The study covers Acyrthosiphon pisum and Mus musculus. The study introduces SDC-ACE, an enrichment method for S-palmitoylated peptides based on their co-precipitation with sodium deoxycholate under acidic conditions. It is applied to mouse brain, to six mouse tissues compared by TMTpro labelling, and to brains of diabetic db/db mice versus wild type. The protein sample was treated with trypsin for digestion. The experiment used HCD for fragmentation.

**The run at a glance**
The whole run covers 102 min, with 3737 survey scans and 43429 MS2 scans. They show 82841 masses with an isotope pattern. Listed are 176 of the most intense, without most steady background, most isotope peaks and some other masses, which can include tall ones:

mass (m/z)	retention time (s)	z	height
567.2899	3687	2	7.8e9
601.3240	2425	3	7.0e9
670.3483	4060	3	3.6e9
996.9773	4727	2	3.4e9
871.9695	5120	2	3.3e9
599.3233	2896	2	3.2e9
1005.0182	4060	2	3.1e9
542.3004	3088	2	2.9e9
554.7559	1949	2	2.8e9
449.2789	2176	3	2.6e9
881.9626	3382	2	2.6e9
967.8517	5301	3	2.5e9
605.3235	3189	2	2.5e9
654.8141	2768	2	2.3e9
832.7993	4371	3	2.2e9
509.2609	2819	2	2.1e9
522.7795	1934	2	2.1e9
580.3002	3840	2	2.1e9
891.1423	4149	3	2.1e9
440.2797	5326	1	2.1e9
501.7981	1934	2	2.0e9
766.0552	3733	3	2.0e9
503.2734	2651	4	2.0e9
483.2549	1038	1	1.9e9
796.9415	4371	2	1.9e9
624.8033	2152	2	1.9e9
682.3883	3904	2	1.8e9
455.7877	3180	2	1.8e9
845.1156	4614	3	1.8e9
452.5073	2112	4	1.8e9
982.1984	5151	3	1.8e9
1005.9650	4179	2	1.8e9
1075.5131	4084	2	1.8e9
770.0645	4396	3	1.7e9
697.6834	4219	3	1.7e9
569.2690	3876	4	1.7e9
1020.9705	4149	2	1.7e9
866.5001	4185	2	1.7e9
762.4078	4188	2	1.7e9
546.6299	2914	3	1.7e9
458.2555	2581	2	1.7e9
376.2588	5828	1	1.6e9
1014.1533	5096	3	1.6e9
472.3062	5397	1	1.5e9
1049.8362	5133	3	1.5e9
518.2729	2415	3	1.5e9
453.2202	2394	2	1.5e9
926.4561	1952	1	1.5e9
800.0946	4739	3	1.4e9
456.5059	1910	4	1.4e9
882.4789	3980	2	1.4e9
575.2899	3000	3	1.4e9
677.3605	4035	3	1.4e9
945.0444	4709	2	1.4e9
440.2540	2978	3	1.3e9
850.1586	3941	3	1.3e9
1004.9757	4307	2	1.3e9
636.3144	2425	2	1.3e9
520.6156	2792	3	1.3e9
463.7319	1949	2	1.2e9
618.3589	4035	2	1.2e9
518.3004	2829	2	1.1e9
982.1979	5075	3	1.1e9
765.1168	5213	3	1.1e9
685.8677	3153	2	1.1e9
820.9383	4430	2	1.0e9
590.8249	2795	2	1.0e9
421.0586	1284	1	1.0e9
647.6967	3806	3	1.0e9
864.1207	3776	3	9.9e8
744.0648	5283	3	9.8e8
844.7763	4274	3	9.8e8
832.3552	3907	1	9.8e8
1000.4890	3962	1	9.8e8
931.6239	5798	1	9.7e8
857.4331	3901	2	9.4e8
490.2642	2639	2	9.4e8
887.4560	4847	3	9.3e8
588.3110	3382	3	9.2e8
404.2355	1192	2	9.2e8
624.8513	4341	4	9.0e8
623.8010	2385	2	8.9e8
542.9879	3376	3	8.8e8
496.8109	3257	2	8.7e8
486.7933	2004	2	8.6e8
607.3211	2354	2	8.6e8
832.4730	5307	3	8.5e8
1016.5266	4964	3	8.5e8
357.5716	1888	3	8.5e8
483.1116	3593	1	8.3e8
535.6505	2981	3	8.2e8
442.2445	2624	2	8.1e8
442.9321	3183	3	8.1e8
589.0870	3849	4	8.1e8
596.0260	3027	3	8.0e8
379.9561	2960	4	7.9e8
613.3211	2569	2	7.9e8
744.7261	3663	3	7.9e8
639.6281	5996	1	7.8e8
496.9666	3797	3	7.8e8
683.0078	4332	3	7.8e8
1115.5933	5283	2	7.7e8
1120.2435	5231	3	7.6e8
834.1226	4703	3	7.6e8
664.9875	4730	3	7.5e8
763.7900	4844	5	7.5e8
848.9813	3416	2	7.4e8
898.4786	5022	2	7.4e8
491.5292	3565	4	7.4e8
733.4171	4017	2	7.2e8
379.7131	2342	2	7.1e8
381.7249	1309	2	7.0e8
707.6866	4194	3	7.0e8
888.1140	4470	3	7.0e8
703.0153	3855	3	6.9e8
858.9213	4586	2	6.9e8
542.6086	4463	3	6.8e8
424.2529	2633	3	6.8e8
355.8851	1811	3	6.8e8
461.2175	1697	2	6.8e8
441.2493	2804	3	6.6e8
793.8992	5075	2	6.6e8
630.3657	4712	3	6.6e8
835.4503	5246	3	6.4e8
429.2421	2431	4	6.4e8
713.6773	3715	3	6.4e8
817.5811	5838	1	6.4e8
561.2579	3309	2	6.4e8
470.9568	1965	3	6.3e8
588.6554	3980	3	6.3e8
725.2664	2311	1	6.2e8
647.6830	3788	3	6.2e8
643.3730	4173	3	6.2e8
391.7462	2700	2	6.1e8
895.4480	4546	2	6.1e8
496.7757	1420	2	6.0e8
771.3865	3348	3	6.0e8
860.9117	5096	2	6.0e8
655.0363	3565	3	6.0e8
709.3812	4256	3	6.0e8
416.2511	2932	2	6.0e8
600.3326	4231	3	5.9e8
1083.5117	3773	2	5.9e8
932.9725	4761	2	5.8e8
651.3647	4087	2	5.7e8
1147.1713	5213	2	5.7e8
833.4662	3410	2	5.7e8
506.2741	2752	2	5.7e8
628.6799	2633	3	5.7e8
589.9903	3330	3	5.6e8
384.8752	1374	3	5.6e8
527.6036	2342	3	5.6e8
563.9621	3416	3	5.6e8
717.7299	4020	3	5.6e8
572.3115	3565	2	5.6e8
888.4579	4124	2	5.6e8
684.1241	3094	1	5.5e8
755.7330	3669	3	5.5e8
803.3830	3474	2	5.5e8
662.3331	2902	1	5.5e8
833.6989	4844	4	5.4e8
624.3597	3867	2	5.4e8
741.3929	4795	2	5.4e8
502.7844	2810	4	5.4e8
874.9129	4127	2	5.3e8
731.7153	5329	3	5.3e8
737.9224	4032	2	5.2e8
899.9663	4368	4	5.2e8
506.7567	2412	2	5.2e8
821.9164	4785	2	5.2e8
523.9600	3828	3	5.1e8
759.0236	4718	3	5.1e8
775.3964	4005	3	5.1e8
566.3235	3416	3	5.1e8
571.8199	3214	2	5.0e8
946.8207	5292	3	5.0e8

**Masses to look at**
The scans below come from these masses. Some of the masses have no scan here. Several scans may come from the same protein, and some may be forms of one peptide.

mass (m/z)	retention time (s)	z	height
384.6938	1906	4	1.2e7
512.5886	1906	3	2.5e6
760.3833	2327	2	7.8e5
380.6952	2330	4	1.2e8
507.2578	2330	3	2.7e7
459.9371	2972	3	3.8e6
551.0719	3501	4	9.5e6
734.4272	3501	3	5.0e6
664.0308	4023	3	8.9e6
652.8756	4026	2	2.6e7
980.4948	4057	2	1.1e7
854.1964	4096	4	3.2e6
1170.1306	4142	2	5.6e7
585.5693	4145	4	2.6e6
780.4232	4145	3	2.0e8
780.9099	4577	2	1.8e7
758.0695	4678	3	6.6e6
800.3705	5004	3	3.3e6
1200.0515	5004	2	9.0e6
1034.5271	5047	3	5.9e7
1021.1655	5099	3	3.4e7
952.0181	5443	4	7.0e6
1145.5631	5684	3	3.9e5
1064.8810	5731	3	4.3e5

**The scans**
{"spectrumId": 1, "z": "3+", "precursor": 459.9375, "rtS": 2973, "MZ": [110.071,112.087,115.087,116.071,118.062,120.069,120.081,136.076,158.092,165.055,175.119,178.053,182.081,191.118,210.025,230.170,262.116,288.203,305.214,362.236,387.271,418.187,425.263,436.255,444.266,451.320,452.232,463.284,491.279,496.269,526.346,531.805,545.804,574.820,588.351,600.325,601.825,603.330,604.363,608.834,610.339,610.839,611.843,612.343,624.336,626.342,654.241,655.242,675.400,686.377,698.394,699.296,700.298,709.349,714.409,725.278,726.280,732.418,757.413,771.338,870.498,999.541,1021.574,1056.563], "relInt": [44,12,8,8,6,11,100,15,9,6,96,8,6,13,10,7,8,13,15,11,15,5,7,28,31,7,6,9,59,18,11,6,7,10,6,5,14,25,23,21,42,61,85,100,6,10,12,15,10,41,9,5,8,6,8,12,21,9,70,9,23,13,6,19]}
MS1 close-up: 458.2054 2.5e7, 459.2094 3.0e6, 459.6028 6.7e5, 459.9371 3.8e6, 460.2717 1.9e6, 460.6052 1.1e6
Match: [TMTpro]-GEIAC[Carbamidomethyl]RVIR (99%)
Source protein: Methylcrotonoyl-CoA carboxylase subunit alpha, mitochondrial (Mccc1, Q99MR8)
Fragment matches: 112.09 (immonium R-NH3); 158.09 (y1-NH3); 175.12 (y1); 288.20 (y2); 305.21 (tag ion); 362.24 (b1); 387.27 (y3); 444.27 (y7 2+); 463.28 (a2); 491.28 (b2); 496.27 (b6 2+); 526.35 (y4-NH3); 545.80 (b7 2+); 604.36 (b3); 675.40 (b4); 686.38 (y5-NH3); 757.41 (y6-NH3); 870.50 (y7-NH3); 999.54 (y8-NH3)

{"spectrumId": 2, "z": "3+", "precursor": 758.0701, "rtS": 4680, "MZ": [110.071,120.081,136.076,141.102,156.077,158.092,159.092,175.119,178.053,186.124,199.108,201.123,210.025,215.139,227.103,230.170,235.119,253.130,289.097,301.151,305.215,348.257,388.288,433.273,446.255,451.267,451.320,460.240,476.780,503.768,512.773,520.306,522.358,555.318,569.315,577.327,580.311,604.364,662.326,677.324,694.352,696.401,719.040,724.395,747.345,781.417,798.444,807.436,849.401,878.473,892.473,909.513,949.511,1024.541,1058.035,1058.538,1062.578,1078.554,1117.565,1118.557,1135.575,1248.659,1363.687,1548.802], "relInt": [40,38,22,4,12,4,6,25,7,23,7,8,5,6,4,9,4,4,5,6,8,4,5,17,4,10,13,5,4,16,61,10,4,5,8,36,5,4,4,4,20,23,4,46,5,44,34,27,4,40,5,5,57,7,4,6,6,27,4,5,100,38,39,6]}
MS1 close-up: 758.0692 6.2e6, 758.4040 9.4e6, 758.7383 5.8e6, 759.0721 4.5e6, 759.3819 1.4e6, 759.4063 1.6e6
Match: QSGFGK[TMTpro]DLGEAALNEYLR (99%)
Source protein: Cytosolic 10-formyltetrahydrofolate dehydrogenase (Aldh1l1, Q8R0Y6)
Fragment matches: 120.08 (immonium F); 136.08 (immonium Y); 158.09 (y1-NH3); 175.12 (y1); 305.22 (tag ion); 446.26 (b6-H2O 2+); 451.27 (y3); 503.77 (b7-H2O 2+); 512.77 (b7 2+); 569.32 (b8 2+); 580.31 (y4); 677.32 (y5-NH3); 694.35 (y5); 781.42 (b13-NH3 2+); 807.44 (y6); 878.47 (y7); 909.51 (b6); 949.51 (y8); 1024.54 (b7); 1078.55 (y9); 1117.57 (y10-H2O); 1118.56 (y10-NH3); 1135.58 (y10); 1248.66 (y11); 1363.69 (y12)

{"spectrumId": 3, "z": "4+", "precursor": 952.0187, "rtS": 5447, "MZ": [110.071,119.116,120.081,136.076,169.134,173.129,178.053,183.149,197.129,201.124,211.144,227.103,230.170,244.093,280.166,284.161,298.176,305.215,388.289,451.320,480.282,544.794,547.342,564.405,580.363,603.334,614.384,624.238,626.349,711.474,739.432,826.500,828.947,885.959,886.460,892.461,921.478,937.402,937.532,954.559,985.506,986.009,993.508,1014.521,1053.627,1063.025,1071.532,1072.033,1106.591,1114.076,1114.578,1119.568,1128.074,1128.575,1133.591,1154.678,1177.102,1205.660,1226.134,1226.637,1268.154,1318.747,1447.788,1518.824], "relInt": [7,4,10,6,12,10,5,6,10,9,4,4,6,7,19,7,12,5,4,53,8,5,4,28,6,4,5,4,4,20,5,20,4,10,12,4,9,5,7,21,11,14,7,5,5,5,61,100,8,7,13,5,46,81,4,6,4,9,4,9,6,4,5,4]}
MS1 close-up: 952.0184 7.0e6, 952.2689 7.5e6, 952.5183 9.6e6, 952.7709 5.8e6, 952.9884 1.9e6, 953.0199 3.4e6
Match: [TMTpro]-LESEETIVLEAHDAQGDIPVTVTVQDFLK[TMTpro] (99%)
Source protein: Complement C3 (C3, P01027)
Fragment matches: 110.07 (immonium H); 120.08 (immonium F); 169.13 (internal PV-CO); 173.13 (internal VT-CO); 183.15 (internal IP-CO); 197.13 (internal PV); 201.12 (internal VT); 211.14 (internal IP); 244.09 (internal QD); 280.17 (internal PVT-H2O); 298.18 (internal PVT); 305.22 (tag ion); 451.32 (y1); 547.34 (b2); 564.41 (y2); 711.47 (y3); 826.50 (y4); 885.96 (b13 2+); 886.46 (b13 2+ isotope); 892.46 (b5); 921.48 (b14 2+); 937.53 (y5-NH3); 954.56 (y5); 985.51 (b15 2+); 986.01 (b15 2+ isotope); 993.51 (b6); 1053.63 (y6); 1063.03 (b17-NH3 2+); 1071.53 (b17 2+); 1072.03 (b17 2+ isotope); 1106.59 (b7); 1119.57 (b18-NH3 2+); 1128.07 (b18 2+); 1128.58 (b18 2+ isotope); 1154.68 (y7); 1205.66 (b8); 1226.13 (b20 2+); 1226.64 (b20 2+ isotope); 1268.15 (b21-NH3 2+); 1318.75 (b9); 1447.79 (b10); 1518.82 (b11)

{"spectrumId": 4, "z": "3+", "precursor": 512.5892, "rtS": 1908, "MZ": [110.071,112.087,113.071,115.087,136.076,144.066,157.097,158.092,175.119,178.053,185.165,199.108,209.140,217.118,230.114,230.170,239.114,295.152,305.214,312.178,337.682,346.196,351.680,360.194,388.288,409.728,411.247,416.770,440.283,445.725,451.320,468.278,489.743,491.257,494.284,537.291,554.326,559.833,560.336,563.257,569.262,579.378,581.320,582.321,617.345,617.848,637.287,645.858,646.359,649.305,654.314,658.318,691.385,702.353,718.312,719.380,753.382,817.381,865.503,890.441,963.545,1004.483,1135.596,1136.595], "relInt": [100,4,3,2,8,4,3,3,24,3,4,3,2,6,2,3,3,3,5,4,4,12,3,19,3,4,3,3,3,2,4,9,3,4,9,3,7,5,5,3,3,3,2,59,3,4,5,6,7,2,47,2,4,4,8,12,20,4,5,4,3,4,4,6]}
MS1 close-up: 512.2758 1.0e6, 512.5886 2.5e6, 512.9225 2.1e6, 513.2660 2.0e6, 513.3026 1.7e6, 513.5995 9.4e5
Match: [TMTpro]-YNHVC[Carbamidomethyl]M[Oxidation]VHR (99%)
Source protein: Tryptophan 2,3-dioxygenase (Tdo2, P48776)
Fragment matches: 110.07 (immonium H); 112.09 (immonium R-NH3); 136.08 (immonium Y); 158.09 (y1-NH3); 175.12 (y1); 295.15 (y2-NH3); 305.21 (tag ion); 312.18 (y2); 351.68 (b3-NH3 2+); 360.19 (b3 2+); 409.73 (b4 2+); 411.25 (y3); 440.28 (a1); 468.28 (b1); 489.74 (b5 2+); 491.26 (prec-CH4SO 3+); 494.28 (y4-CH4SO); 554.33 (a2); 563.26 (b6 2+); 582.32 (b2); 654.31 (y5-CH4SO); 691.39 (a3); 702.35 (b3-NH3); 718.31 (y5); 719.38 (b3); 753.38 (y6-CH4SO); 817.38 (y6); 890.44 (y7-CH4SO); 1004.48 (y8-CH4SO)

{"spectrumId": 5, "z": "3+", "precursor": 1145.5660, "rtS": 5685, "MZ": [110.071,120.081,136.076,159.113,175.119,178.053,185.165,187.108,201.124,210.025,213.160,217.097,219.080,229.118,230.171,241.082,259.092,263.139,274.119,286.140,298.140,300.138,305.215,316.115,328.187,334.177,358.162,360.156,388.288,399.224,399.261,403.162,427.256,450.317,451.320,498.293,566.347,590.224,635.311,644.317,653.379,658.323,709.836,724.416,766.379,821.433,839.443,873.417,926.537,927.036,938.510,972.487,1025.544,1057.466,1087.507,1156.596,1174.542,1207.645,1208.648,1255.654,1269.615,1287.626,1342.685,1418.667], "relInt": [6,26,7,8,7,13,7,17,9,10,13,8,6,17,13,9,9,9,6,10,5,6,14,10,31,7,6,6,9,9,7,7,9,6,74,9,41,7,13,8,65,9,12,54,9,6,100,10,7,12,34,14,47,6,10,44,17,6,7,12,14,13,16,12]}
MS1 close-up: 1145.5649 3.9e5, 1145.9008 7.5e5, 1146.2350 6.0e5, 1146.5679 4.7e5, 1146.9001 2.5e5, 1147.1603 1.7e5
Match: VLDVAC[Carbamidomethyl]GTGVDSIMLVEEGFSVMSVDASDK[TMTpro] (99%)
Source protein: Glycine N-methyltransferase (Gnmt, Q9QXF8)
Fragment matches: 120.08 (immonium F); 159.11 (internal SV-CO); 185.17 (a2); 187.11 (internal SV); 201.12 (internal SI); 213.16 (b2); 219.08 (internal MS); 229.12 (internal LD); 241.08 (internal EE-H2O); 259.09 (internal EE); 286.14 (internal DVA); 305.22 (tag ion); 316.12 (internal EEG); 328.19 (b3); 334.18 (internal FSV); 358.16 (internal VEE); 399.22 (internal LDVA); 399.26 (a4); 427.26 (b4); 451.32 (y1); 498.29 (b5); 566.35 (y2); 653.38 (y3); 658.32 (b6); 724.42 (y4); 821.43 (y5-H2O); 839.44 (y5); 873.42 (b9); 938.51 (y6); 972.49 (b10); 1025.54 (y7); 1087.51 (b11); 1174.54 (b12); 1255.65 (y9); 1269.62 (b13-H2O); 1287.63 (b13); 1342.69 (y10); 1418.67 (b14)

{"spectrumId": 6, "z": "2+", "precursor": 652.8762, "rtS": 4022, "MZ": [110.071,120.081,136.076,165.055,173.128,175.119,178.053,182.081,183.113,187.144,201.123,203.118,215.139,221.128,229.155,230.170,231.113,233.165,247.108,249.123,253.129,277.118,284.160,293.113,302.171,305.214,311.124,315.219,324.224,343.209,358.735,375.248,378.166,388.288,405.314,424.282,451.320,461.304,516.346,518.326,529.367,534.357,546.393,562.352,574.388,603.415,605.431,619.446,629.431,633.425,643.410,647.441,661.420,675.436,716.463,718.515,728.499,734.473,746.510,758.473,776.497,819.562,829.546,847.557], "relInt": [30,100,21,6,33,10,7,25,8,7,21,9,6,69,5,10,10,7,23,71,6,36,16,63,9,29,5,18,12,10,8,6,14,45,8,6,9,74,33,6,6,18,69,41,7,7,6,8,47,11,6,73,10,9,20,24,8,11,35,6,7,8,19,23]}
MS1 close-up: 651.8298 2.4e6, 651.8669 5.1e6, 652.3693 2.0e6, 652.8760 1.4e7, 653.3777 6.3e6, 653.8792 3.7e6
Match: IK[TMTpro]TVTFEY (99%)
Source protein: Cytosolic 10-formyltetrahydrofolate dehydrogenase (Aldh1l1, Q8R0Y6)
Fragment matches: 120.08 (immonium F); 136.08 (immonium Y); 182.08 (y1); 284.16 (internal TVT-H2O); 293.11 (y2-H2O); 302.17 (internal TVT); 305.21 (tag ion); 311.12 (y2); 378.17 (internal TFE); 424.28 (b5 2+); 529.37 (b2-NH3); 546.39 (b2); 619.45 (a3); 629.43 (b3-H2O); 633.43 (internal K[TMTpro]TV); 647.44 (b3); 718.52 (a4); 728.50 (b4-H2O); 734.47 (internal K[TMTpro]TVT); 746.51 (b4); 819.56 (a5); 829.55 (b5-H2O); 847.56 (b5)

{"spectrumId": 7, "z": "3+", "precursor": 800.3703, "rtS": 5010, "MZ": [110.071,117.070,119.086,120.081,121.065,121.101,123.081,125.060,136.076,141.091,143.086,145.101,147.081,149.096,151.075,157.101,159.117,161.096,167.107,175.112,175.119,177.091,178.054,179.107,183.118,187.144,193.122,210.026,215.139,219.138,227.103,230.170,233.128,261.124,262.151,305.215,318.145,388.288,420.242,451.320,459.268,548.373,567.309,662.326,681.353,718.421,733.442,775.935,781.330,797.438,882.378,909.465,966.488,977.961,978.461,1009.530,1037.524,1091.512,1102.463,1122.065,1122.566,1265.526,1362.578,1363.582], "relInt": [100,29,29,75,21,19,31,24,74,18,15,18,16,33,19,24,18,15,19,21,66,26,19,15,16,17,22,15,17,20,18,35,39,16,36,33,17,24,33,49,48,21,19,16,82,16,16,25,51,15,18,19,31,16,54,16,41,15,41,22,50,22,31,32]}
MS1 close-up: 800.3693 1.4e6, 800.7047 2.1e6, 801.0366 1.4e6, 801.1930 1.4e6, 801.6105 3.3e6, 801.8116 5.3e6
Match: [TMTpro]-DFNLDGAPYGYTPFC[Carbamidomethyl]DSR (99%)
Source protein: UDP-glucose:glycoprotein glucosyltransferase 1 (Uggt1, Q6P5E4)
Fragment matches: 120.08 (immonium F); 136.08 (immonium Y); 175.12 (y1); 262.15 (y2); 305.22 (tag ion); 318.15 (internal PYG); 420.24 (b1); 567.31 (b2); 681.35 (b3); 781.33 (y6); 882.38 (y7); 909.47 (b5); 966.49 (b6); 1009.53 (a7); 1037.52 (b7); 1102.46 (y9); 1265.53 (y10); 1362.58 (y11); 1363.58 (y11 isotope)

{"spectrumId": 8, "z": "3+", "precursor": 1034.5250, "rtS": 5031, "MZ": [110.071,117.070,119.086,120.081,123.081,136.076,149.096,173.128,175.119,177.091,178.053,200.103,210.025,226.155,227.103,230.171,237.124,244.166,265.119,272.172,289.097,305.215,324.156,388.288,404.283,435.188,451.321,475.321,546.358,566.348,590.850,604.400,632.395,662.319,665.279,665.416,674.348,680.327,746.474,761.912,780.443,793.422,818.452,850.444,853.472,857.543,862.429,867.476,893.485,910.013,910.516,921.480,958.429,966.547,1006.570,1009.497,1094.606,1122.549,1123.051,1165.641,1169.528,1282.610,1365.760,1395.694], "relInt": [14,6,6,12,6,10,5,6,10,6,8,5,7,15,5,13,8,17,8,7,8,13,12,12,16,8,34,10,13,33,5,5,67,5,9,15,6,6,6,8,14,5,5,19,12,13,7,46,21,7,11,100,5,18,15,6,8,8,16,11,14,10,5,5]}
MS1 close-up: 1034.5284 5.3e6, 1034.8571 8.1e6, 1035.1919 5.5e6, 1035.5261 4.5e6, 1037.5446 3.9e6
Match: TYSTINPTDGSVIC[Carbamidomethyl]QVSLAQVSDVDK[TMTpro] (90%)
Source protein: Cytosolic 10-formyltetrahydrofolate dehydrogenase (Aldh1l1, Q8R0Y6)
Fragment matches: 136.08 (immonium Y); 237.12 (a2); 265.12 (b2); 305.22 (tag ion); 324.16 (a3); 435.19 (b4-H2O); 451.32 (y1); 566.35 (y2); 662.32 (b6-H2O); 665.42 (y3); 680.33 (b6); 780.44 (y4); 850.44 (y5-NH3); 867.48 (y5); 966.55 (y6); 1094.61 (y7); 1165.64 (y8); 1365.76 (y10)

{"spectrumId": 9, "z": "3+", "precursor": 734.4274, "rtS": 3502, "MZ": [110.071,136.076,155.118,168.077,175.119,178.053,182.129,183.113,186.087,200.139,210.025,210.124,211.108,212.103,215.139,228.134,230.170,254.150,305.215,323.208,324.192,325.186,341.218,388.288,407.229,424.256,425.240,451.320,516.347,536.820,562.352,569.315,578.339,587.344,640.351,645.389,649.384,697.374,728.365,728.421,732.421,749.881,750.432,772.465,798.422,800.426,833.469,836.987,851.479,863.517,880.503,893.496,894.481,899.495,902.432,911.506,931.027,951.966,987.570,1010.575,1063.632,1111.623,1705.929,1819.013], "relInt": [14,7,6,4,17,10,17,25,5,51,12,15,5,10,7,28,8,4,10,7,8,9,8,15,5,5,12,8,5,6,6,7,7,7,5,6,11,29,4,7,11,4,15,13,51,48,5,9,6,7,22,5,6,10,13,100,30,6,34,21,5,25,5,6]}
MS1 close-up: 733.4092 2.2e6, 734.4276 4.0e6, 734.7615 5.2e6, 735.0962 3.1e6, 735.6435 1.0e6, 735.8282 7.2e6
Match: QVLTSEK[TMTpro]TVLTGASGHLR (99%)
Source protein: Complement C3 (C3, P01027)
Fragment matches: 110.07 (immonium H); 175.12 (y1); 200.14 (a2); 210.12 (b2-H2O); 211.11 (b2-NH3); 215.14 (internal LT); 228.13 (b2); 305.22 (tag ion); 323.21 (b3-H2O); 324.19 (b3-NH3); 341.22 (b3); 424.26 (b4-H2O); 425.24 (b4-NH3); 536.82 (b7-H2O 2+); 562.35 (internal EK[TMTpro]); 569.32 (y5); 587.34 (b8-H2O 2+); 640.35 (y6); 649.38 (internal SEK[TMTpro]); 697.37 (y7); 728.42 (prec-H2O 3+); 750.43 (internal TSEK[TMTpro]); 772.47 (y12 2+); 798.42 (y8); 836.99 (y13 2+); 880.50 (y14 2+); 893.50 (y9-H2O); 894.48 (y9-NH3); 911.51 (y9); 931.03 (y15 2+); 987.57 (y16 2+); 1010.58 (y10); 1111.62 (y11)

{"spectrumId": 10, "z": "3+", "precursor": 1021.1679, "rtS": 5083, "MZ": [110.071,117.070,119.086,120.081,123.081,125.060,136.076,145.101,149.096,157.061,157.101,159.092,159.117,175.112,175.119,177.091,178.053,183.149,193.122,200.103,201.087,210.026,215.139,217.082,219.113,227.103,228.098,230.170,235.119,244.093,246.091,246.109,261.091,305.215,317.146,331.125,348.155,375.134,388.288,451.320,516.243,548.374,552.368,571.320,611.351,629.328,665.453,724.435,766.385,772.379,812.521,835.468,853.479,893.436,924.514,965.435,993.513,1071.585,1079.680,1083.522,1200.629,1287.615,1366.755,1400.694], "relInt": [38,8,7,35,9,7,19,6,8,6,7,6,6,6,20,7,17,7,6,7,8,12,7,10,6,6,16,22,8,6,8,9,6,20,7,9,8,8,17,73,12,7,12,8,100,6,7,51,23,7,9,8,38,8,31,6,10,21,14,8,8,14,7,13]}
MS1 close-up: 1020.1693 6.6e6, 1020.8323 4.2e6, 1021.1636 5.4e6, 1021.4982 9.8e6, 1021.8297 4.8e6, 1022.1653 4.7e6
Match: SSAAQAIHPGYGFLSENMEFAELC[Carbamidomethyl]K[TMTpro] (99%)
Source protein: Methylcrotonoyl-CoA carboxylase subunit alpha, mitochondrial (Mccc1, Q99MR8)
Fragment matches: 110.07 (immonium H); 120.08 (immonium F); 136.08 (immonium Y); 157.06 (b2-H2O); 200.10 (internal AQ); 201.09 (internal AE); 217.08 (internal SE); 219.11 (internal FA); 228.10 (b3-H2O); 235.12 (internal HP); 244.09 (internal EN); 246.09 (internal NM); 246.11 (b3); 261.09 (internal ME); 305.22 (tag ion); 317.15 (b4); 331.13 (internal SEN); 348.16 (internal EFA); 375.13 (internal ENM); 451.32 (y1); 516.24 (b6); 611.35 (y2); 629.33 (b7); 724.44 (y3); 766.39 (b8); 835.47 (y4-H2O); 853.48 (y4); 924.51 (y5); 1071.59 (y6); 1083.52 (b11); 1200.63 (y7); 1287.62 (b13); 1400.69 (b14)

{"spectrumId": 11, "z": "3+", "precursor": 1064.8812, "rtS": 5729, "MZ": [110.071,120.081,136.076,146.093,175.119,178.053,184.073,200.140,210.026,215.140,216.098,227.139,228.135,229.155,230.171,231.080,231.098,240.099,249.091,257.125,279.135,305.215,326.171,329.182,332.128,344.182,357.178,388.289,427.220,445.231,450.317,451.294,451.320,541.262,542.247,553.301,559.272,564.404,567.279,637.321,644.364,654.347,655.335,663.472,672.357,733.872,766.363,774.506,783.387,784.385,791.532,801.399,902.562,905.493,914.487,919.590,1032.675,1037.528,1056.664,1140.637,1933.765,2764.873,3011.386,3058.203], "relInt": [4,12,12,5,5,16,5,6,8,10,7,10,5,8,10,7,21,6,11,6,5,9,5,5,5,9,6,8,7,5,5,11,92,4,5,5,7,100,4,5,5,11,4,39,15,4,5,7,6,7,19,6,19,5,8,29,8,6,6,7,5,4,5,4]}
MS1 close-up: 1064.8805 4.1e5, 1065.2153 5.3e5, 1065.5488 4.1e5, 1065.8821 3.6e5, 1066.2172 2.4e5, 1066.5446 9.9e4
Match: TELTNIELLDDFDEYTM[Oxidation]TIQQVIK[TMTpro] (99%)
Source protein: Complement C3 (C3, P01027)
Fragment matches: 120.08 (immonium F); 136.08 (immonium Y); 200.14 (internal NI-CO); 215.14 (internal LT); 216.10 (internal TN); 228.14 (internal NI); 231.08 (internal TM[Oxidation]-H2O); 231.10 (b2); 249.09 (internal TM[Oxidation]); 257.13 (internal QQ); 305.22 (tag ion); 326.17 (b3-H2O); 329.18 (internal LTN); 344.18 (b3); 357.18 (internal NIE); 427.22 (b4-H2O); 445.23 (b4); 451.32 (y1); 541.26 (b5-H2O); 542.25 (b5-NH3); 559.27 (b5); 564.40 (y2); 644.36 (a6); 654.35 (b6-H2O); 655.34 (b6-NH3); 663.47 (y3); 672.36 (b6); 774.51 (y4-NH3); 783.39 (b7-H2O); 791.53 (y4); 801.40 (b7); 902.56 (y5-NH3); 914.49 (b8); 919.59 (y5); 1032.68 (y6)

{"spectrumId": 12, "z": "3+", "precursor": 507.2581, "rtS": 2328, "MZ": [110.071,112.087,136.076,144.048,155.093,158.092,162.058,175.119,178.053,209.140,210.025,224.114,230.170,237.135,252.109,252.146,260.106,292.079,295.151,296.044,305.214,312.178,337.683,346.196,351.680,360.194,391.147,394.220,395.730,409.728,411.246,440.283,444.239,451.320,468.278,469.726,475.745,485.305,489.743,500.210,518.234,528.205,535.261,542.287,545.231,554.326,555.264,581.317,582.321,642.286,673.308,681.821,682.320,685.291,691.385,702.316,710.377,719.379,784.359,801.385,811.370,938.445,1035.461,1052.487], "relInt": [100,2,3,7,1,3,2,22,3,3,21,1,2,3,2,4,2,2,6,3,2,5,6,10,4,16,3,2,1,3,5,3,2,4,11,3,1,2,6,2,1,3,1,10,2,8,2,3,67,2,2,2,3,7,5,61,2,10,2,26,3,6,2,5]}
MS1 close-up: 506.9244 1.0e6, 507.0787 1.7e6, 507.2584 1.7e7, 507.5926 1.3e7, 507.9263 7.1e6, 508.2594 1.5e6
Compared with scan 4, this peptide measures about 15.99 Da lighter. Recurring here: that scan's b2, b3, b3 2+, b4 2+, b5 2+, y1, y2 and y3. Shifted by that mass, divided by the ion's charge: scan 4's b6 2+ to 555.26, y5 to 702.32, y6 to 801.39.
Match: [TMTpro]-YNHVC[Carbamidomethyl]MVHR (99%)
Source protein: Tryptophan 2,3-dioxygenase (Tdo2, P48776)
Fragment matches: 110.07 (immonium H); 112.09 (immonium R-NH3); 136.08 (immonium Y); 158.09 (y1-NH3); 175.12 (y1); 209.14 (internal HV-CO); 224.11 (internal NH-CO); 237.14 (internal HV); 252.11 (internal NH); 260.11 (internal VC[Carbamidomethyl]); 292.08 (internal C[Carbamidomethyl]M); 295.15 (y2-NH3); 305.21 (tag ion); 312.18 (y2); 351.68 (b3-NH3 2+); 360.19 (b3 2+); 391.15 (internal VC[Carbamidomethyl]M); 394.22 (y3-NH3); 409.73 (b4 2+); 411.25 (y3); 440.28 (a1); 468.28 (b1); 469.73 (y7 2+); 489.74 (b5 2+); 518.23 (y8-NH3 2+); 528.21 (internal HVC[Carbamidomethyl]M); 542.29 (y4); 554.33 (a2); 555.26 (b6 2+); 582.32 (b2); 685.29 (y5-NH3); 691.39 (a3); 702.32 (y5); 719.38 (b3); 784.36 (y6-NH3); 801.39 (y6); 938.45 (y7); 1035.46 (y8-NH3); 1052.49 (y8)

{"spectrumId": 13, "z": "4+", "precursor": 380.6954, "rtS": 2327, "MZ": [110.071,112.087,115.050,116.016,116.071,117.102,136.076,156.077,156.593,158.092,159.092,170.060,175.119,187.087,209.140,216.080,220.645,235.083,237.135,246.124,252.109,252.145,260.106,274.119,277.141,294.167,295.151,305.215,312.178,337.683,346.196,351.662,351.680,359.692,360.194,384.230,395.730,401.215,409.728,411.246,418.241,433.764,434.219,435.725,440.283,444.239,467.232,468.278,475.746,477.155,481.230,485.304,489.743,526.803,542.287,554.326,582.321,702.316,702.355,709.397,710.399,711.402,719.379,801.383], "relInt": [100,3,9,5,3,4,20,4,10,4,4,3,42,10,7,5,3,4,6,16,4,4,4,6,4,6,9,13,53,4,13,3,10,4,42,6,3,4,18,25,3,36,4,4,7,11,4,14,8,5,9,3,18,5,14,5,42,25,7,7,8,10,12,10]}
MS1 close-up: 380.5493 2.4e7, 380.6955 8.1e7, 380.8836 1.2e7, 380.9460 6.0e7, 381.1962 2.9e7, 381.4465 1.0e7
Same neutral mass as scan 12, at another charge and at about the same time. Shared peaks include scan 12's b4 2+, b5 2+, y1, y2, y3, y4, y5 and y6.
Match: [TMTpro]-YNHVC[Carbamidomethyl]MVHR (99%)
Source protein: Tryptophan 2,3-dioxygenase (Tdo2, P48776)
Fragment matches: 110.07 (immonium H); 112.09 (immonium R-NH3); 136.08 (immonium Y); 156.59 (y2 2+); 158.09 (y1-NH3); 175.12 (y1); 209.14 (internal HV-CO); 237.14 (internal HV); 252.11 (internal NH); 260.11 (internal VC[Carbamidomethyl]); 294.17 (y2-H2O); 295.15 (y2-NH3); 305.22 (tag ion); 312.18 (y2); 351.66 (y5 2+); 351.68 (b3-NH3 2+); 360.19 (b3 2+); 401.22 (b4-NH3 2+); 409.73 (b4 2+); 411.25 (y3); 440.28 (a1); 468.28 (b1); 481.23 (b5-NH3 2+); 489.74 (b5 2+); 542.29 (y4); 554.33 (a2); 582.32 (b2); 702.32 (y5); 702.36 (b3-NH3); 719.38 (b3); 801.38 (y6)

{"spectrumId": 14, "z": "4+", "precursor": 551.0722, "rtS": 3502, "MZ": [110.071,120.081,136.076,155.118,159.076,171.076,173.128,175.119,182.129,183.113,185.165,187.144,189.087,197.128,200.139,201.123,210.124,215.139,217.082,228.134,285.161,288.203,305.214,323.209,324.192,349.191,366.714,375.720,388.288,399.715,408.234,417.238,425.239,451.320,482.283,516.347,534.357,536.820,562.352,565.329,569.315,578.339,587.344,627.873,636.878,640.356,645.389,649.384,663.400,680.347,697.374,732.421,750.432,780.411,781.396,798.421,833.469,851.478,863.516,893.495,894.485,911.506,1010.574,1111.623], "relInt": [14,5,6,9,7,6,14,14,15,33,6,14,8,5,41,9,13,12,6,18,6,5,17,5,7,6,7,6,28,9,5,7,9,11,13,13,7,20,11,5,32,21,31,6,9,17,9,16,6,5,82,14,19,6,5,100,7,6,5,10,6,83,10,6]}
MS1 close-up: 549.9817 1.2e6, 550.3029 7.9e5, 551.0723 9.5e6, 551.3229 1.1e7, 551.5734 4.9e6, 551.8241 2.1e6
The same neutral mass as scan 9, in a different charge state and at about the same time. Recurring here: scan 9's y1, y5, y6, y7, y8, y9, y10 and y11.
Match: QVLTSEK[TMTpro]TVLTGASGHLR (99%)
Source protein: Complement C3 (C3, P01027)
Fragment matches: 110.07 (immonium H); 159.08 (internal TG); 171.08 (internal TS-H2O); 173.13 (internal TV-CO); 175.12 (y1); 183.11 (internal TV-H2O); 187.14 (internal LT-CO); 189.09 (internal TS); 197.13 (internal LT-H2O); 200.14 (a2); 201.12 (internal TV); 210.12 (b2-H2O); 215.14 (internal LT); 217.08 (internal SE); 228.13 (b2); 285.16 (y5 2+); 288.20 (y2); 305.21 (tag ion); 323.21 (b3-H2O); 324.19 (b3-NH3); 349.19 (y7 2+); 399.72 (y8 2+); 408.23 (y3-NH3); 425.24 (b4-NH3); 482.28 (y4); 516.35 (internal K[TMTpro]T-H2O); 534.36 (internal K[TMTpro]T); 536.82 (b7-H2O 2+); 562.35 (internal EK[TMTpro]); 569.32 (y5); 587.34 (y14 3+); 636.88 (b9-H2O 2+); 640.36 (y6); 645.39 (internal EK[TMTpro]T-H2O); 649.38 (internal SEK[TMTpro]); 663.40 (internal EK[TMTpro]T); 680.35 (y7-NH3); 697.37 (y7); 750.43 (internal TSEK[TMTpro]); 780.41 (y8-H2O); 781.40 (y8-NH3); 798.42 (y8); 893.50 (y9-H2O); 894.49 (y9-NH3); 911.51 (y9); 1010.57 (y10); 1111.62 (y11)

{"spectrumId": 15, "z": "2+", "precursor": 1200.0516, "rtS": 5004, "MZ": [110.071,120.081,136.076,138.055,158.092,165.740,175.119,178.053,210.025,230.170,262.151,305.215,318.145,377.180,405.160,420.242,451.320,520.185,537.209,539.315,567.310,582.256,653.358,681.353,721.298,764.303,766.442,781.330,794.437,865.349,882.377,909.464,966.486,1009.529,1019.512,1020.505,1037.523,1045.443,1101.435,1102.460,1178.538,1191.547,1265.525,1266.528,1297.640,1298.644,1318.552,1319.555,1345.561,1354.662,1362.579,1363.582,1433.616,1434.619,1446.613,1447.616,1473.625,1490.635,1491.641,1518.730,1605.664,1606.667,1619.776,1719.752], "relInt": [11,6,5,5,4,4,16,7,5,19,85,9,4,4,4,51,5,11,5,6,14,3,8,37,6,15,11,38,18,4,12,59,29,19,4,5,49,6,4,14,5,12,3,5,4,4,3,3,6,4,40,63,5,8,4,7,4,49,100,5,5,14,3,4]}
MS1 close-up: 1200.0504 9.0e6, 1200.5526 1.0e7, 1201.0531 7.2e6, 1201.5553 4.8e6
Same neutral mass as scan 7, in a different charge state and at about the same time. Recurring here: scan 7's b7, y1, y2, y6, y7, y9, y10 and y11.
Match: [TMTpro]-DFNLDGAPYGYTPFC[Carbamidomethyl]DSR (99%)
Source protein: UDP-glucose:glycoprotein glucosyltransferase 1 (Uggt1, Q6P5E4)
Fragment matches: 120.08 (immonium F); 136.08 (immonium Y); 158.09 (y1-NH3); 175.12 (y1); 262.15 (y2); 305.22 (tag ion); 318.15 (internal PYG); 377.18 (y3); 405.16 (internal PFC[Carbamidomethyl]); 420.24 (b1); 520.19 (y4-NH3); 537.21 (y4); 539.32 (a2); 567.31 (b2); 582.26 (internal PYGYT); 653.36 (a3); 681.35 (b3); 764.30 (y6-NH3); 766.44 (a4); 781.33 (y6); 794.44 (b4); 865.35 (y7-NH3); 882.38 (y7); 909.46 (b5); 966.49 (b6); 1009.53 (a7); 1019.51 (b7-H2O); 1020.51 (b7-NH3); 1037.52 (b7); 1045.44 (y8); 1102.46 (y9); 1191.55 (prec-NH3 2+); 1265.53 (y10); 1266.53 (y10 isotope); 1297.64 (b9); 1298.64 (b9 isotope); 1345.56 (y11-NH3); 1354.66 (b10); 1362.58 (y11); 1363.58 (y11 isotope); 1433.62 (y12); 1434.62 (y12 isotope); 1473.63 (y13-NH3); 1490.64 (y13); 1605.66 (y14)

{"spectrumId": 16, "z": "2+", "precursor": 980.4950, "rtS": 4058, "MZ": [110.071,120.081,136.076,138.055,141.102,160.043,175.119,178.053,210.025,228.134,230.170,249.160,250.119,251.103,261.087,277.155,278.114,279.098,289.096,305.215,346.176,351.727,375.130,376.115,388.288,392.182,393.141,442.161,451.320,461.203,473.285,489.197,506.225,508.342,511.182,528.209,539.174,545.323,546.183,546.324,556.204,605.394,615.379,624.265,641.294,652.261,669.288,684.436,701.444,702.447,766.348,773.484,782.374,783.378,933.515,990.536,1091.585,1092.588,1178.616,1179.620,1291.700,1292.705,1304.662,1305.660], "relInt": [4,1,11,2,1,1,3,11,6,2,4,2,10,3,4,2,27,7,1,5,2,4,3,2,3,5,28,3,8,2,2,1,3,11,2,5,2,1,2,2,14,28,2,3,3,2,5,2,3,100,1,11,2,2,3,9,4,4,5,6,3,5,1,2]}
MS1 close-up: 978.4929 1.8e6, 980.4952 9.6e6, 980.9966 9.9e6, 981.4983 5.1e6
Match: NYDYILSTGC[Carbamidomethyl]APPGK[TMTpro] (99%)
Source protein: Glycine N-methyltransferase (Gnmt, Q9QXF8)
Fragment matches: 136.08 (immonium Y); 249.16 (internal YI-CO); 250.12 (a2); 251.10 (internal YD-CO); 261.09 (b2-NH3); 277.16 (internal YI); 278.11 (b2); 279.10 (internal YD); 289.10 (internal GC[Carbamidomethyl]A); 305.22 (tag ion); 375.13 (b3-H2O); 376.12 (b3-NH3); 392.18 (internal DYI); 393.14 (b3); 442.16 (internal YDY); 451.32 (y1); 508.34 (y2); 528.21 (a4); 539.17 (b4-NH3); 556.20 (b4); 605.39 (y3); 641.29 (a5); 652.26 (b5-NH3); 669.29 (b5); 684.44 (y4-H2O); 702.45 (y4); 773.48 (y5); 782.37 (b6); 933.52 (y6); 990.54 (y7); 1091.59 (y8); 1092.59 (y8 isotope); 1178.62 (y9); 1179.62 (y9 isotope); 1291.70 (y10)

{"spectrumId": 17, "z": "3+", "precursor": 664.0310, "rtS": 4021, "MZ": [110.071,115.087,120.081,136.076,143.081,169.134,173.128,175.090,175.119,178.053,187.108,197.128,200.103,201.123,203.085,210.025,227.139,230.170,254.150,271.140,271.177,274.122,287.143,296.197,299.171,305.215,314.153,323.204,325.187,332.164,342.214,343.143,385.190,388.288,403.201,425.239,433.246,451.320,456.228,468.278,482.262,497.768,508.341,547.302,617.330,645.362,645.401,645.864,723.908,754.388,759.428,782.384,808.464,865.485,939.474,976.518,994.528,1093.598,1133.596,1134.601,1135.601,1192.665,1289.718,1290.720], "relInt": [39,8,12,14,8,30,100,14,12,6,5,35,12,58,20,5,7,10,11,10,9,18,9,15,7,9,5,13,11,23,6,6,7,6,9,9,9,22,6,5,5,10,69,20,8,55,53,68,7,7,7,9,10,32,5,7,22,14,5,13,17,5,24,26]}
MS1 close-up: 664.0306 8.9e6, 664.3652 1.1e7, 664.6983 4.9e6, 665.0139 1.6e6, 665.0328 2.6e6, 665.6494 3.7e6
Match: SIMAAAGVPVVEGYHGK[TMTpro] (99%)
Source protein: Methylcrotonoyl-CoA carboxylase subunit alpha, mitochondrial (Mccc1, Q99MR8)
Fragment matches: 110.07 (immonium H); 115.09 (internal AA-CO); 136.08 (immonium Y); 143.08 (internal AA); 169.13 (internal VP-CO); 173.13 (a2); 175.09 (internal MA-CO); 197.13 (internal VP); 200.10 (internal AAG); 201.12 (b2); 203.09 (internal MA); 254.15 (internal GVP); 271.14 (internal AAAG); 274.12 (internal MAA); 296.20 (internal VPV); 299.17 (internal AAGV); 305.22 (tag ion); 314.15 (b3-H2O); 323.20 (y3 2+); 325.19 (internal AGVP); 332.16 (b3); 385.19 (b4-H2O); 403.20 (b4); 425.24 (internal PVVE); 433.25 (y5 2+); 451.32 (y1); 456.23 (b5-H2O); 482.26 (internal PVVEG); 497.77 (y6 2+); 508.34 (y2); 547.30 (y7 2+); 645.36 (y9 2+); 645.40 (y3); 645.86 (y9 2+ isotope); 808.46 (y4); 865.49 (y5); 976.52 (y6-H2O); 994.53 (y6); 1093.60 (y7); 1192.67 (y8); 1289.72 (y9); 1290.72 (y9 isotope)

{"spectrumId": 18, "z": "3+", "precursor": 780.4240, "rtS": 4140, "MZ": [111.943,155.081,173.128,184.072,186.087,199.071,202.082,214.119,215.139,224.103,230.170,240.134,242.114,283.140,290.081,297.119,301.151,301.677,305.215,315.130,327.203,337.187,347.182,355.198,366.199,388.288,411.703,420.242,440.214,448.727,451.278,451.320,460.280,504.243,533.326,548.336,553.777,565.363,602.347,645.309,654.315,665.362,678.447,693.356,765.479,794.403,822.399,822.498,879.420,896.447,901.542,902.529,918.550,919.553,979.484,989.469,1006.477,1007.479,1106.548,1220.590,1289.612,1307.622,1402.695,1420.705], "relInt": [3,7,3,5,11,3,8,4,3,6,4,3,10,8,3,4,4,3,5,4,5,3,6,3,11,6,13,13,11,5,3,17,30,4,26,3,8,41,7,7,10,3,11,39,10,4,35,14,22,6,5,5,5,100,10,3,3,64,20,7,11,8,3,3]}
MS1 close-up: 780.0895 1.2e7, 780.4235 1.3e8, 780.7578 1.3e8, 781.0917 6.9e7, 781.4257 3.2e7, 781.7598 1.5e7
Match: [TMTpro]-DIC[Carbamidomethyl]EGQVNSLPGSINK[TMTpro] (99%)
Source protein: Complement C3 (C3, P01027)
Fragment matches: 155.08 (internal PG); 184.07 (internal NS-H2O); 186.09 (internal GQ); 202.08 (internal NS); 214.12 (internal VN); 224.10 (internal PGS-H2O); 242.11 (internal PGS); 283.14 (internal VNS-H2O); 290.08 (internal C[Carbamidomethyl]E); 297.12 (internal EGQ-H2O); 301.15 (internal VNS); 305.22 (tag ion); 315.13 (internal EGQ); 355.20 (internal SLPG); 420.24 (b1); 451.28 (y6-H2O 2+); 451.32 (y1); 460.28 (y6 2+); 533.33 (b2); 548.34 (y2-NH3); 565.36 (y2); 665.36 (a3); 678.45 (y3); 693.36 (b3); 765.48 (y4); 794.40 (a4); 822.40 (b4); 822.50 (y5); 879.42 (b5); 901.54 (y6-H2O); 902.53 (y6-NH3); 919.55 (y6); 979.48 (a6); 989.47 (b6-H2O); 1007.48 (b6); 1106.55 (b7); 1220.59 (b8); 1289.61 (b9-H2O); 1307.62 (b9); 1402.70 (b10-H2O); 1420.71 (b10)

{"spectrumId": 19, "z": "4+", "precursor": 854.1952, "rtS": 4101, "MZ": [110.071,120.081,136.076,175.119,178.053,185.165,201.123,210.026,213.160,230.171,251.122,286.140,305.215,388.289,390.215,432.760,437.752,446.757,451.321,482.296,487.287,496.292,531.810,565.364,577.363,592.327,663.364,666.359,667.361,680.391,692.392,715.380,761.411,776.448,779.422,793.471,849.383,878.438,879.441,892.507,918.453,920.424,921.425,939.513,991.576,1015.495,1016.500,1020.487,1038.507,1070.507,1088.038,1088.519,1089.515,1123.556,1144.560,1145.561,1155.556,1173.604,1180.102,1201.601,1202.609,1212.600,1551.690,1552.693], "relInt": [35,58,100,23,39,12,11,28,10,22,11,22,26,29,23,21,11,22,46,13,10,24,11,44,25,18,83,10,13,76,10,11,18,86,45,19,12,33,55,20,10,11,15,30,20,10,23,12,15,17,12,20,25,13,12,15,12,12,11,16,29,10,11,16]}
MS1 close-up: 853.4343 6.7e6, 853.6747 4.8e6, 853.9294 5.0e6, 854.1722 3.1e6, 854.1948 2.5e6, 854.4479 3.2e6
Match: SGK[TMTpro]SDIVIAVTYNRDGSYDM[Oxidation]QIDNK[TMTpro] (90%)
Source protein: Methylcrotonoyl-CoA carboxylase subunit alpha, mitochondrial (Mccc1, Q99MR8)
Fragment matches: 136.08 (immonium Y); 185.17 (internal IV-CO); 201.12 (internal VT); 213.16 (internal IV); 305.22 (tag ion); 390.22 (b5 2+); 437.75 (b6-H2O 2+); 446.76 (b6 2+); 451.32 (y1); 487.29 (b7-H2O 2+); 496.29 (b7 2+); 565.36 (y2); 577.36 (b3); 663.36 (y3-NH3); 680.39 (y3); 692.39 (internal GK[TMTpro]SD); 761.41 (b5-H2O); 776.45 (y4-NH3); 779.42 (b5); 793.47 (y4); 892.51 (b6); 991.58 (b7); 1038.51 (y15-CH4SO 2+); 1070.51 (y15 2+); 1123.56 (y17-CH4SO 2+); 1155.56 (y17 2+); 1173.60 (b19 2+)

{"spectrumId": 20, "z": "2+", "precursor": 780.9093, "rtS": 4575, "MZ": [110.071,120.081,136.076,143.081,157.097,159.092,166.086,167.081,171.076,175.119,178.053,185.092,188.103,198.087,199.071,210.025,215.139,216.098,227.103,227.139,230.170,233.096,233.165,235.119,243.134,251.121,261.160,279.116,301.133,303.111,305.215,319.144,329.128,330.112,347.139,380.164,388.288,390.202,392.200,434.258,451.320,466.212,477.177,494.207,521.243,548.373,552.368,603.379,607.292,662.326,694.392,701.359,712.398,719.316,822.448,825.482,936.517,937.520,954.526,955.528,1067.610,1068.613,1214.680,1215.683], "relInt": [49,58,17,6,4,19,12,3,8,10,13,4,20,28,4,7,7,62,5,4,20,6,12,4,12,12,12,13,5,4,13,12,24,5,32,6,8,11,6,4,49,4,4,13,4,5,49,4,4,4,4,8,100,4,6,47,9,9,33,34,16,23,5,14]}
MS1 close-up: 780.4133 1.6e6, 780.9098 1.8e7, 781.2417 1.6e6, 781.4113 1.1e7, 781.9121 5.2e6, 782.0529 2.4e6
Match: NTMFLEIC[Carbamidomethyl]TK[TMTpro] (99%)
Source protein: Complement C3 (C3, P01027)
Fragment matches: 120.08 (immonium F); 188.10 (a2); 198.09 (b2-H2O); 199.07 (b2-NH3); 215.14 (internal LE-CO); 216.10 (b2); 233.10 (internal TM); 233.17 (internal FL-CO); 243.13 (internal LE); 251.12 (internal MF-CO); 261.16 (internal FL); 279.12 (internal MF); 305.22 (tag ion); 319.14 (a3); 329.13 (b3-H2O); 330.11 (b3-NH3); 347.14 (b3); 380.16 (internal TMF); 390.20 (internal FLE); 392.20 (internal MFL); 451.32 (y1); 466.21 (a4); 477.18 (b4-NH3); 494.21 (b4); 521.24 (internal MFLE); 552.37 (y2); 607.29 (b5); 694.39 (y3-H2O); 712.40 (y3); 825.48 (y4); 936.52 (y5-H2O); 937.52 (y5-H2O isotope); 954.53 (y5); 955.53 (y5 isotope); 1067.61 (y6); 1214.68 (y7)

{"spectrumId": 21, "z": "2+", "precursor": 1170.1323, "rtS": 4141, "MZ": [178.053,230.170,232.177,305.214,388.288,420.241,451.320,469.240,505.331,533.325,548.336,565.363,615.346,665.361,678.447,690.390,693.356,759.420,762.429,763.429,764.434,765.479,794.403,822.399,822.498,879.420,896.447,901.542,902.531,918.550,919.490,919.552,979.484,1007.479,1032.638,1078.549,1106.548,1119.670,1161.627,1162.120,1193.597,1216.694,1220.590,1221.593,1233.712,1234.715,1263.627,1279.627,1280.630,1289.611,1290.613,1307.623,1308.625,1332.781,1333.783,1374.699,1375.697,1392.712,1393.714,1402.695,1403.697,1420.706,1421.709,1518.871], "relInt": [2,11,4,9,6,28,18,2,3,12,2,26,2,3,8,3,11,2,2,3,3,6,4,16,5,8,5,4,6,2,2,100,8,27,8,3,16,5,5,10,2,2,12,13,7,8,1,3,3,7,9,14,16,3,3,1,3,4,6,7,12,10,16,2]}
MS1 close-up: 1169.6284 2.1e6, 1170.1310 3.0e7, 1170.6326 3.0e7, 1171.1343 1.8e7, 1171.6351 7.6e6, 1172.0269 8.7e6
Same neutral mass as scan 18, in a different charge state and at about the same time. The peaks in common include scan 18's b9, b10, y1, y2, y3, y4, y5 and y6.
Match: [TMTpro]-DIC[Carbamidomethyl]EGQVNSLPGSINK[TMTpro] (99%)
Source protein: Complement C3 (C3, P01027)
Fragment matches: 305.21 (tag ion); 420.24 (b1); 451.32 (y1); 469.24 (internal PGSIN); 505.33 (a2); 533.33 (b2); 548.34 (y2-NH3); 565.36 (y2); 665.36 (a3); 678.45 (y3); 693.36 (b3); 765.48 (y4); 794.40 (a4); 822.40 (b4); 822.50 (y5); 879.42 (b5); 901.54 (y6-H2O); 902.53 (y6-NH3); 919.55 (y6); 979.48 (a6); 1007.48 (b6); 1032.64 (y7); 1078.55 (a7); 1106.55 (b7); 1119.67 (y8); 1161.63 (prec-NH3 2+); 1162.12 (prec-NH3 2+ isotope); 1216.69 (y9-NH3); 1220.59 (b8); 1221.59 (b8 isotope); 1233.71 (y9); 1234.72 (y9 isotope); 1279.63 (a9); 1280.63 (a9 isotope); 1289.61 (b9-H2O); 1290.61 (b9-H2O isotope); 1307.62 (b9); 1308.63 (b9 isotope); 1332.78 (y10); 1333.78 (y10 isotope); 1392.71 (a10); 1393.71 (a10 isotope); 1402.70 (b10-H2O); 1420.71 (b10); 1421.71 (b10 isotope)

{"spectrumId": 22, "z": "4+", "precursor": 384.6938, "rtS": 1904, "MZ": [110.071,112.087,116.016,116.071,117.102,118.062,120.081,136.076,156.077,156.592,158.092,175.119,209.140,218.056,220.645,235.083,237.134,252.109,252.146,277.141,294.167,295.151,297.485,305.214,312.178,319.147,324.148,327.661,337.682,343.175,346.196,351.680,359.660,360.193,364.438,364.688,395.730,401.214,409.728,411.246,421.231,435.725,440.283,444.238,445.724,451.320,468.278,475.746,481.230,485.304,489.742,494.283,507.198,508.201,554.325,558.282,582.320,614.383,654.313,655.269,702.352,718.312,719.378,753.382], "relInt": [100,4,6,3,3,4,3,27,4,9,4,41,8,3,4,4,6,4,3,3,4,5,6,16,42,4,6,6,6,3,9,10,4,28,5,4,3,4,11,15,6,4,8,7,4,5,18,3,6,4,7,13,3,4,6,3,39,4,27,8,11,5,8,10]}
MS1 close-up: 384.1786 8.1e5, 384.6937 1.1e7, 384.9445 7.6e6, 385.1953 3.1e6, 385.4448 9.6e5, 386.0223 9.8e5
The same neutral mass as scan 4, in a different charge state and at about the same time. Shared peaks include scan 4's b3, b3 2+, b4 2+, b5 2+, y1, y2, y3 and y5.
Match: [TMTpro]-YNHVC[Carbamidomethyl]M[Oxidation]VHR (99%)
Source protein: Tryptophan 2,3-dioxygenase (Tdo2, P48776)
Fragment matches: 110.07 (immonium H); 112.09 (immonium R-NH3); 136.08 (immonium Y); 156.59 (y2 2+); 158.09 (y1-NH3); 175.12 (y1); 209.14 (internal HV-CO); 237.13 (internal HV); 252.11 (internal NH); 294.17 (y2-H2O); 295.15 (y2-NH3); 305.21 (tag ion); 312.18 (y2); 327.66 (y5-CH4SO 2+); 351.68 (b3-NH3 2+); 359.66 (y5 2+); 360.19 (b3 2+); 401.21 (b4-NH3 2+); 409.73 (b4 2+); 411.25 (y3); 440.28 (a1); 468.28 (b1); 481.23 (b5-NH3 2+); 489.74 (b5 2+); 494.28 (y4-CH4SO); 554.33 (a2); 558.28 (y4); 582.32 (b2); 654.31 (y5-CH4SO); 702.35 (b3-NH3); 718.31 (y5); 719.38 (b3); 753.38 (y6-CH4SO)

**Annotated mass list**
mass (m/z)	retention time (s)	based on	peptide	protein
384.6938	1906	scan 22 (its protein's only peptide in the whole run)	[TMTpro]-YNHVC[Carbamidomethyl]M[Oxidation]VHR	Tdo2 (rests on one peptide)
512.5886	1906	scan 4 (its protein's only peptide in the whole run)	[TMTpro]-YNHVC[Carbamidomethyl]M[Oxidation]VHR	Tdo2 (rests on one peptide)
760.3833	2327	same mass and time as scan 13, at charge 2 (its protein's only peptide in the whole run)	[TMTpro]-YNHVC[Carbamidomethyl]MVHR	Tdo2 (rests on one peptide)
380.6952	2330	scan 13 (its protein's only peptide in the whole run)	[TMTpro]-YNHVC[Carbamidomethyl]MVHR	Tdo2 (rests on one peptide)
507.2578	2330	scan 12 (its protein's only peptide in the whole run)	[TMTpro]-YNHVC[Carbamidomethyl]MVHR	Tdo2 (rests on one peptide)
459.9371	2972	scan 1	[TMTpro]-GEIAC[Carbamidomethyl]RVIR	Mccc1
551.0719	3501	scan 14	QVLTSEK[TMTpro]TVLTGASGHLR	C3
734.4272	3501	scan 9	QVLTSEK[TMTpro]TVLTGASGHLR	C3
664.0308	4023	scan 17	SIMAAAGVPVVEGYHGK[TMTpro]	Mccc1
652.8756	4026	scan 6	IK[TMTpro]TVTFEY	Aldh1l1
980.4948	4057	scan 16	NYDYILSTGC[Carbamidomethyl]APPGK[TMTpro]	Gnmt
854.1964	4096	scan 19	SGK[TMTpro]SDIVIAVTYNRDGSYDM[Oxidation]QIDNK[TMTpro]	Mccc1
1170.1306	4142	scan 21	[TMTpro]-DIC[Carbamidomethyl]EGQVNSLPGSINK[TMTpro]	C3
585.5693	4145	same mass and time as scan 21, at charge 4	[TMTpro]-DIC[Carbamidomethyl]EGQVNSLPGSINK[TMTpro]	C3
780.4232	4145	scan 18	[TMTpro]-DIC[Carbamidomethyl]EGQVNSLPGSINK[TMTpro]	C3
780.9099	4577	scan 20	NTMFLEIC[Carbamidomethyl]TK[TMTpro]	C3
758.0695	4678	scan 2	QSGFGK[TMTpro]DLGEAALNEYLR	Aldh1l1
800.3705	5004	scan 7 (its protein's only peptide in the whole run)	[TMTpro]-DFNLDGAPYGYTPFC[Carbamidomethyl]DSR	Uggt1 (rests on one peptide)
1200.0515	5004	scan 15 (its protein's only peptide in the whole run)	[TMTpro]-DFNLDGAPYGYTPFC[Carbamidomethyl]DSR	Uggt1 (rests on one peptide)
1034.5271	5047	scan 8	TYSTINPTDGSVIC[Carbamidomethyl]QVSLAQVSDVDK[TMTpro]	Aldh1l1
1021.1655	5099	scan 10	SSAAQAIHPGYGFLSENMEFAELC[Carbamidomethyl]K[TMTpro]	Mccc1
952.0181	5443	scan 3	[TMTpro]-LESEETIVLEAHDAQGDIPVTVTVQDFLK[TMTpro]	C3
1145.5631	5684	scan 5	VLDVAC[Carbamidomethyl]GTGVDSIMLVEEGFSVMSVDASDK[TMTpro]	Gnmt
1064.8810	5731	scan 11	TELTNIELLDDFDEYTM[Oxidation]TIQQVIK[TMTpro]	C3

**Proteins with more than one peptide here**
- Scans 1, 10, 17 and 19: 4 peptides of Methylcrotonoyl-CoA carboxylase subunit alpha, mitochondrial (Mccc1, Q99MR8). These scans cover residues 54-62, 115-139, 164-180 and 553-577 of its 717 residues.
- Scans 2, 6 and 8: 3 peptides of Cytosolic 10-formyltetrahydrofolate dehydrogenase (Aldh1l1, Q8R0Y6). These scans cover residues 438-463 and 877-902 of its 902 residues.
- Scans 3, 9, 11, 14, 18, 20 and 21: 5 peptides of Complement C3 (C3, P01027). These scans cover residues 38-66, 68-85, 1156-1171, 1382-1391 and 1547-1570 of its 1663 residues.
- Scans 5 and 16: 2 peptides of Glycine N-methyltransferase (Gnmt, Q9QXF8). These scans cover residues 61-90 and 177-191 of its 293 residues.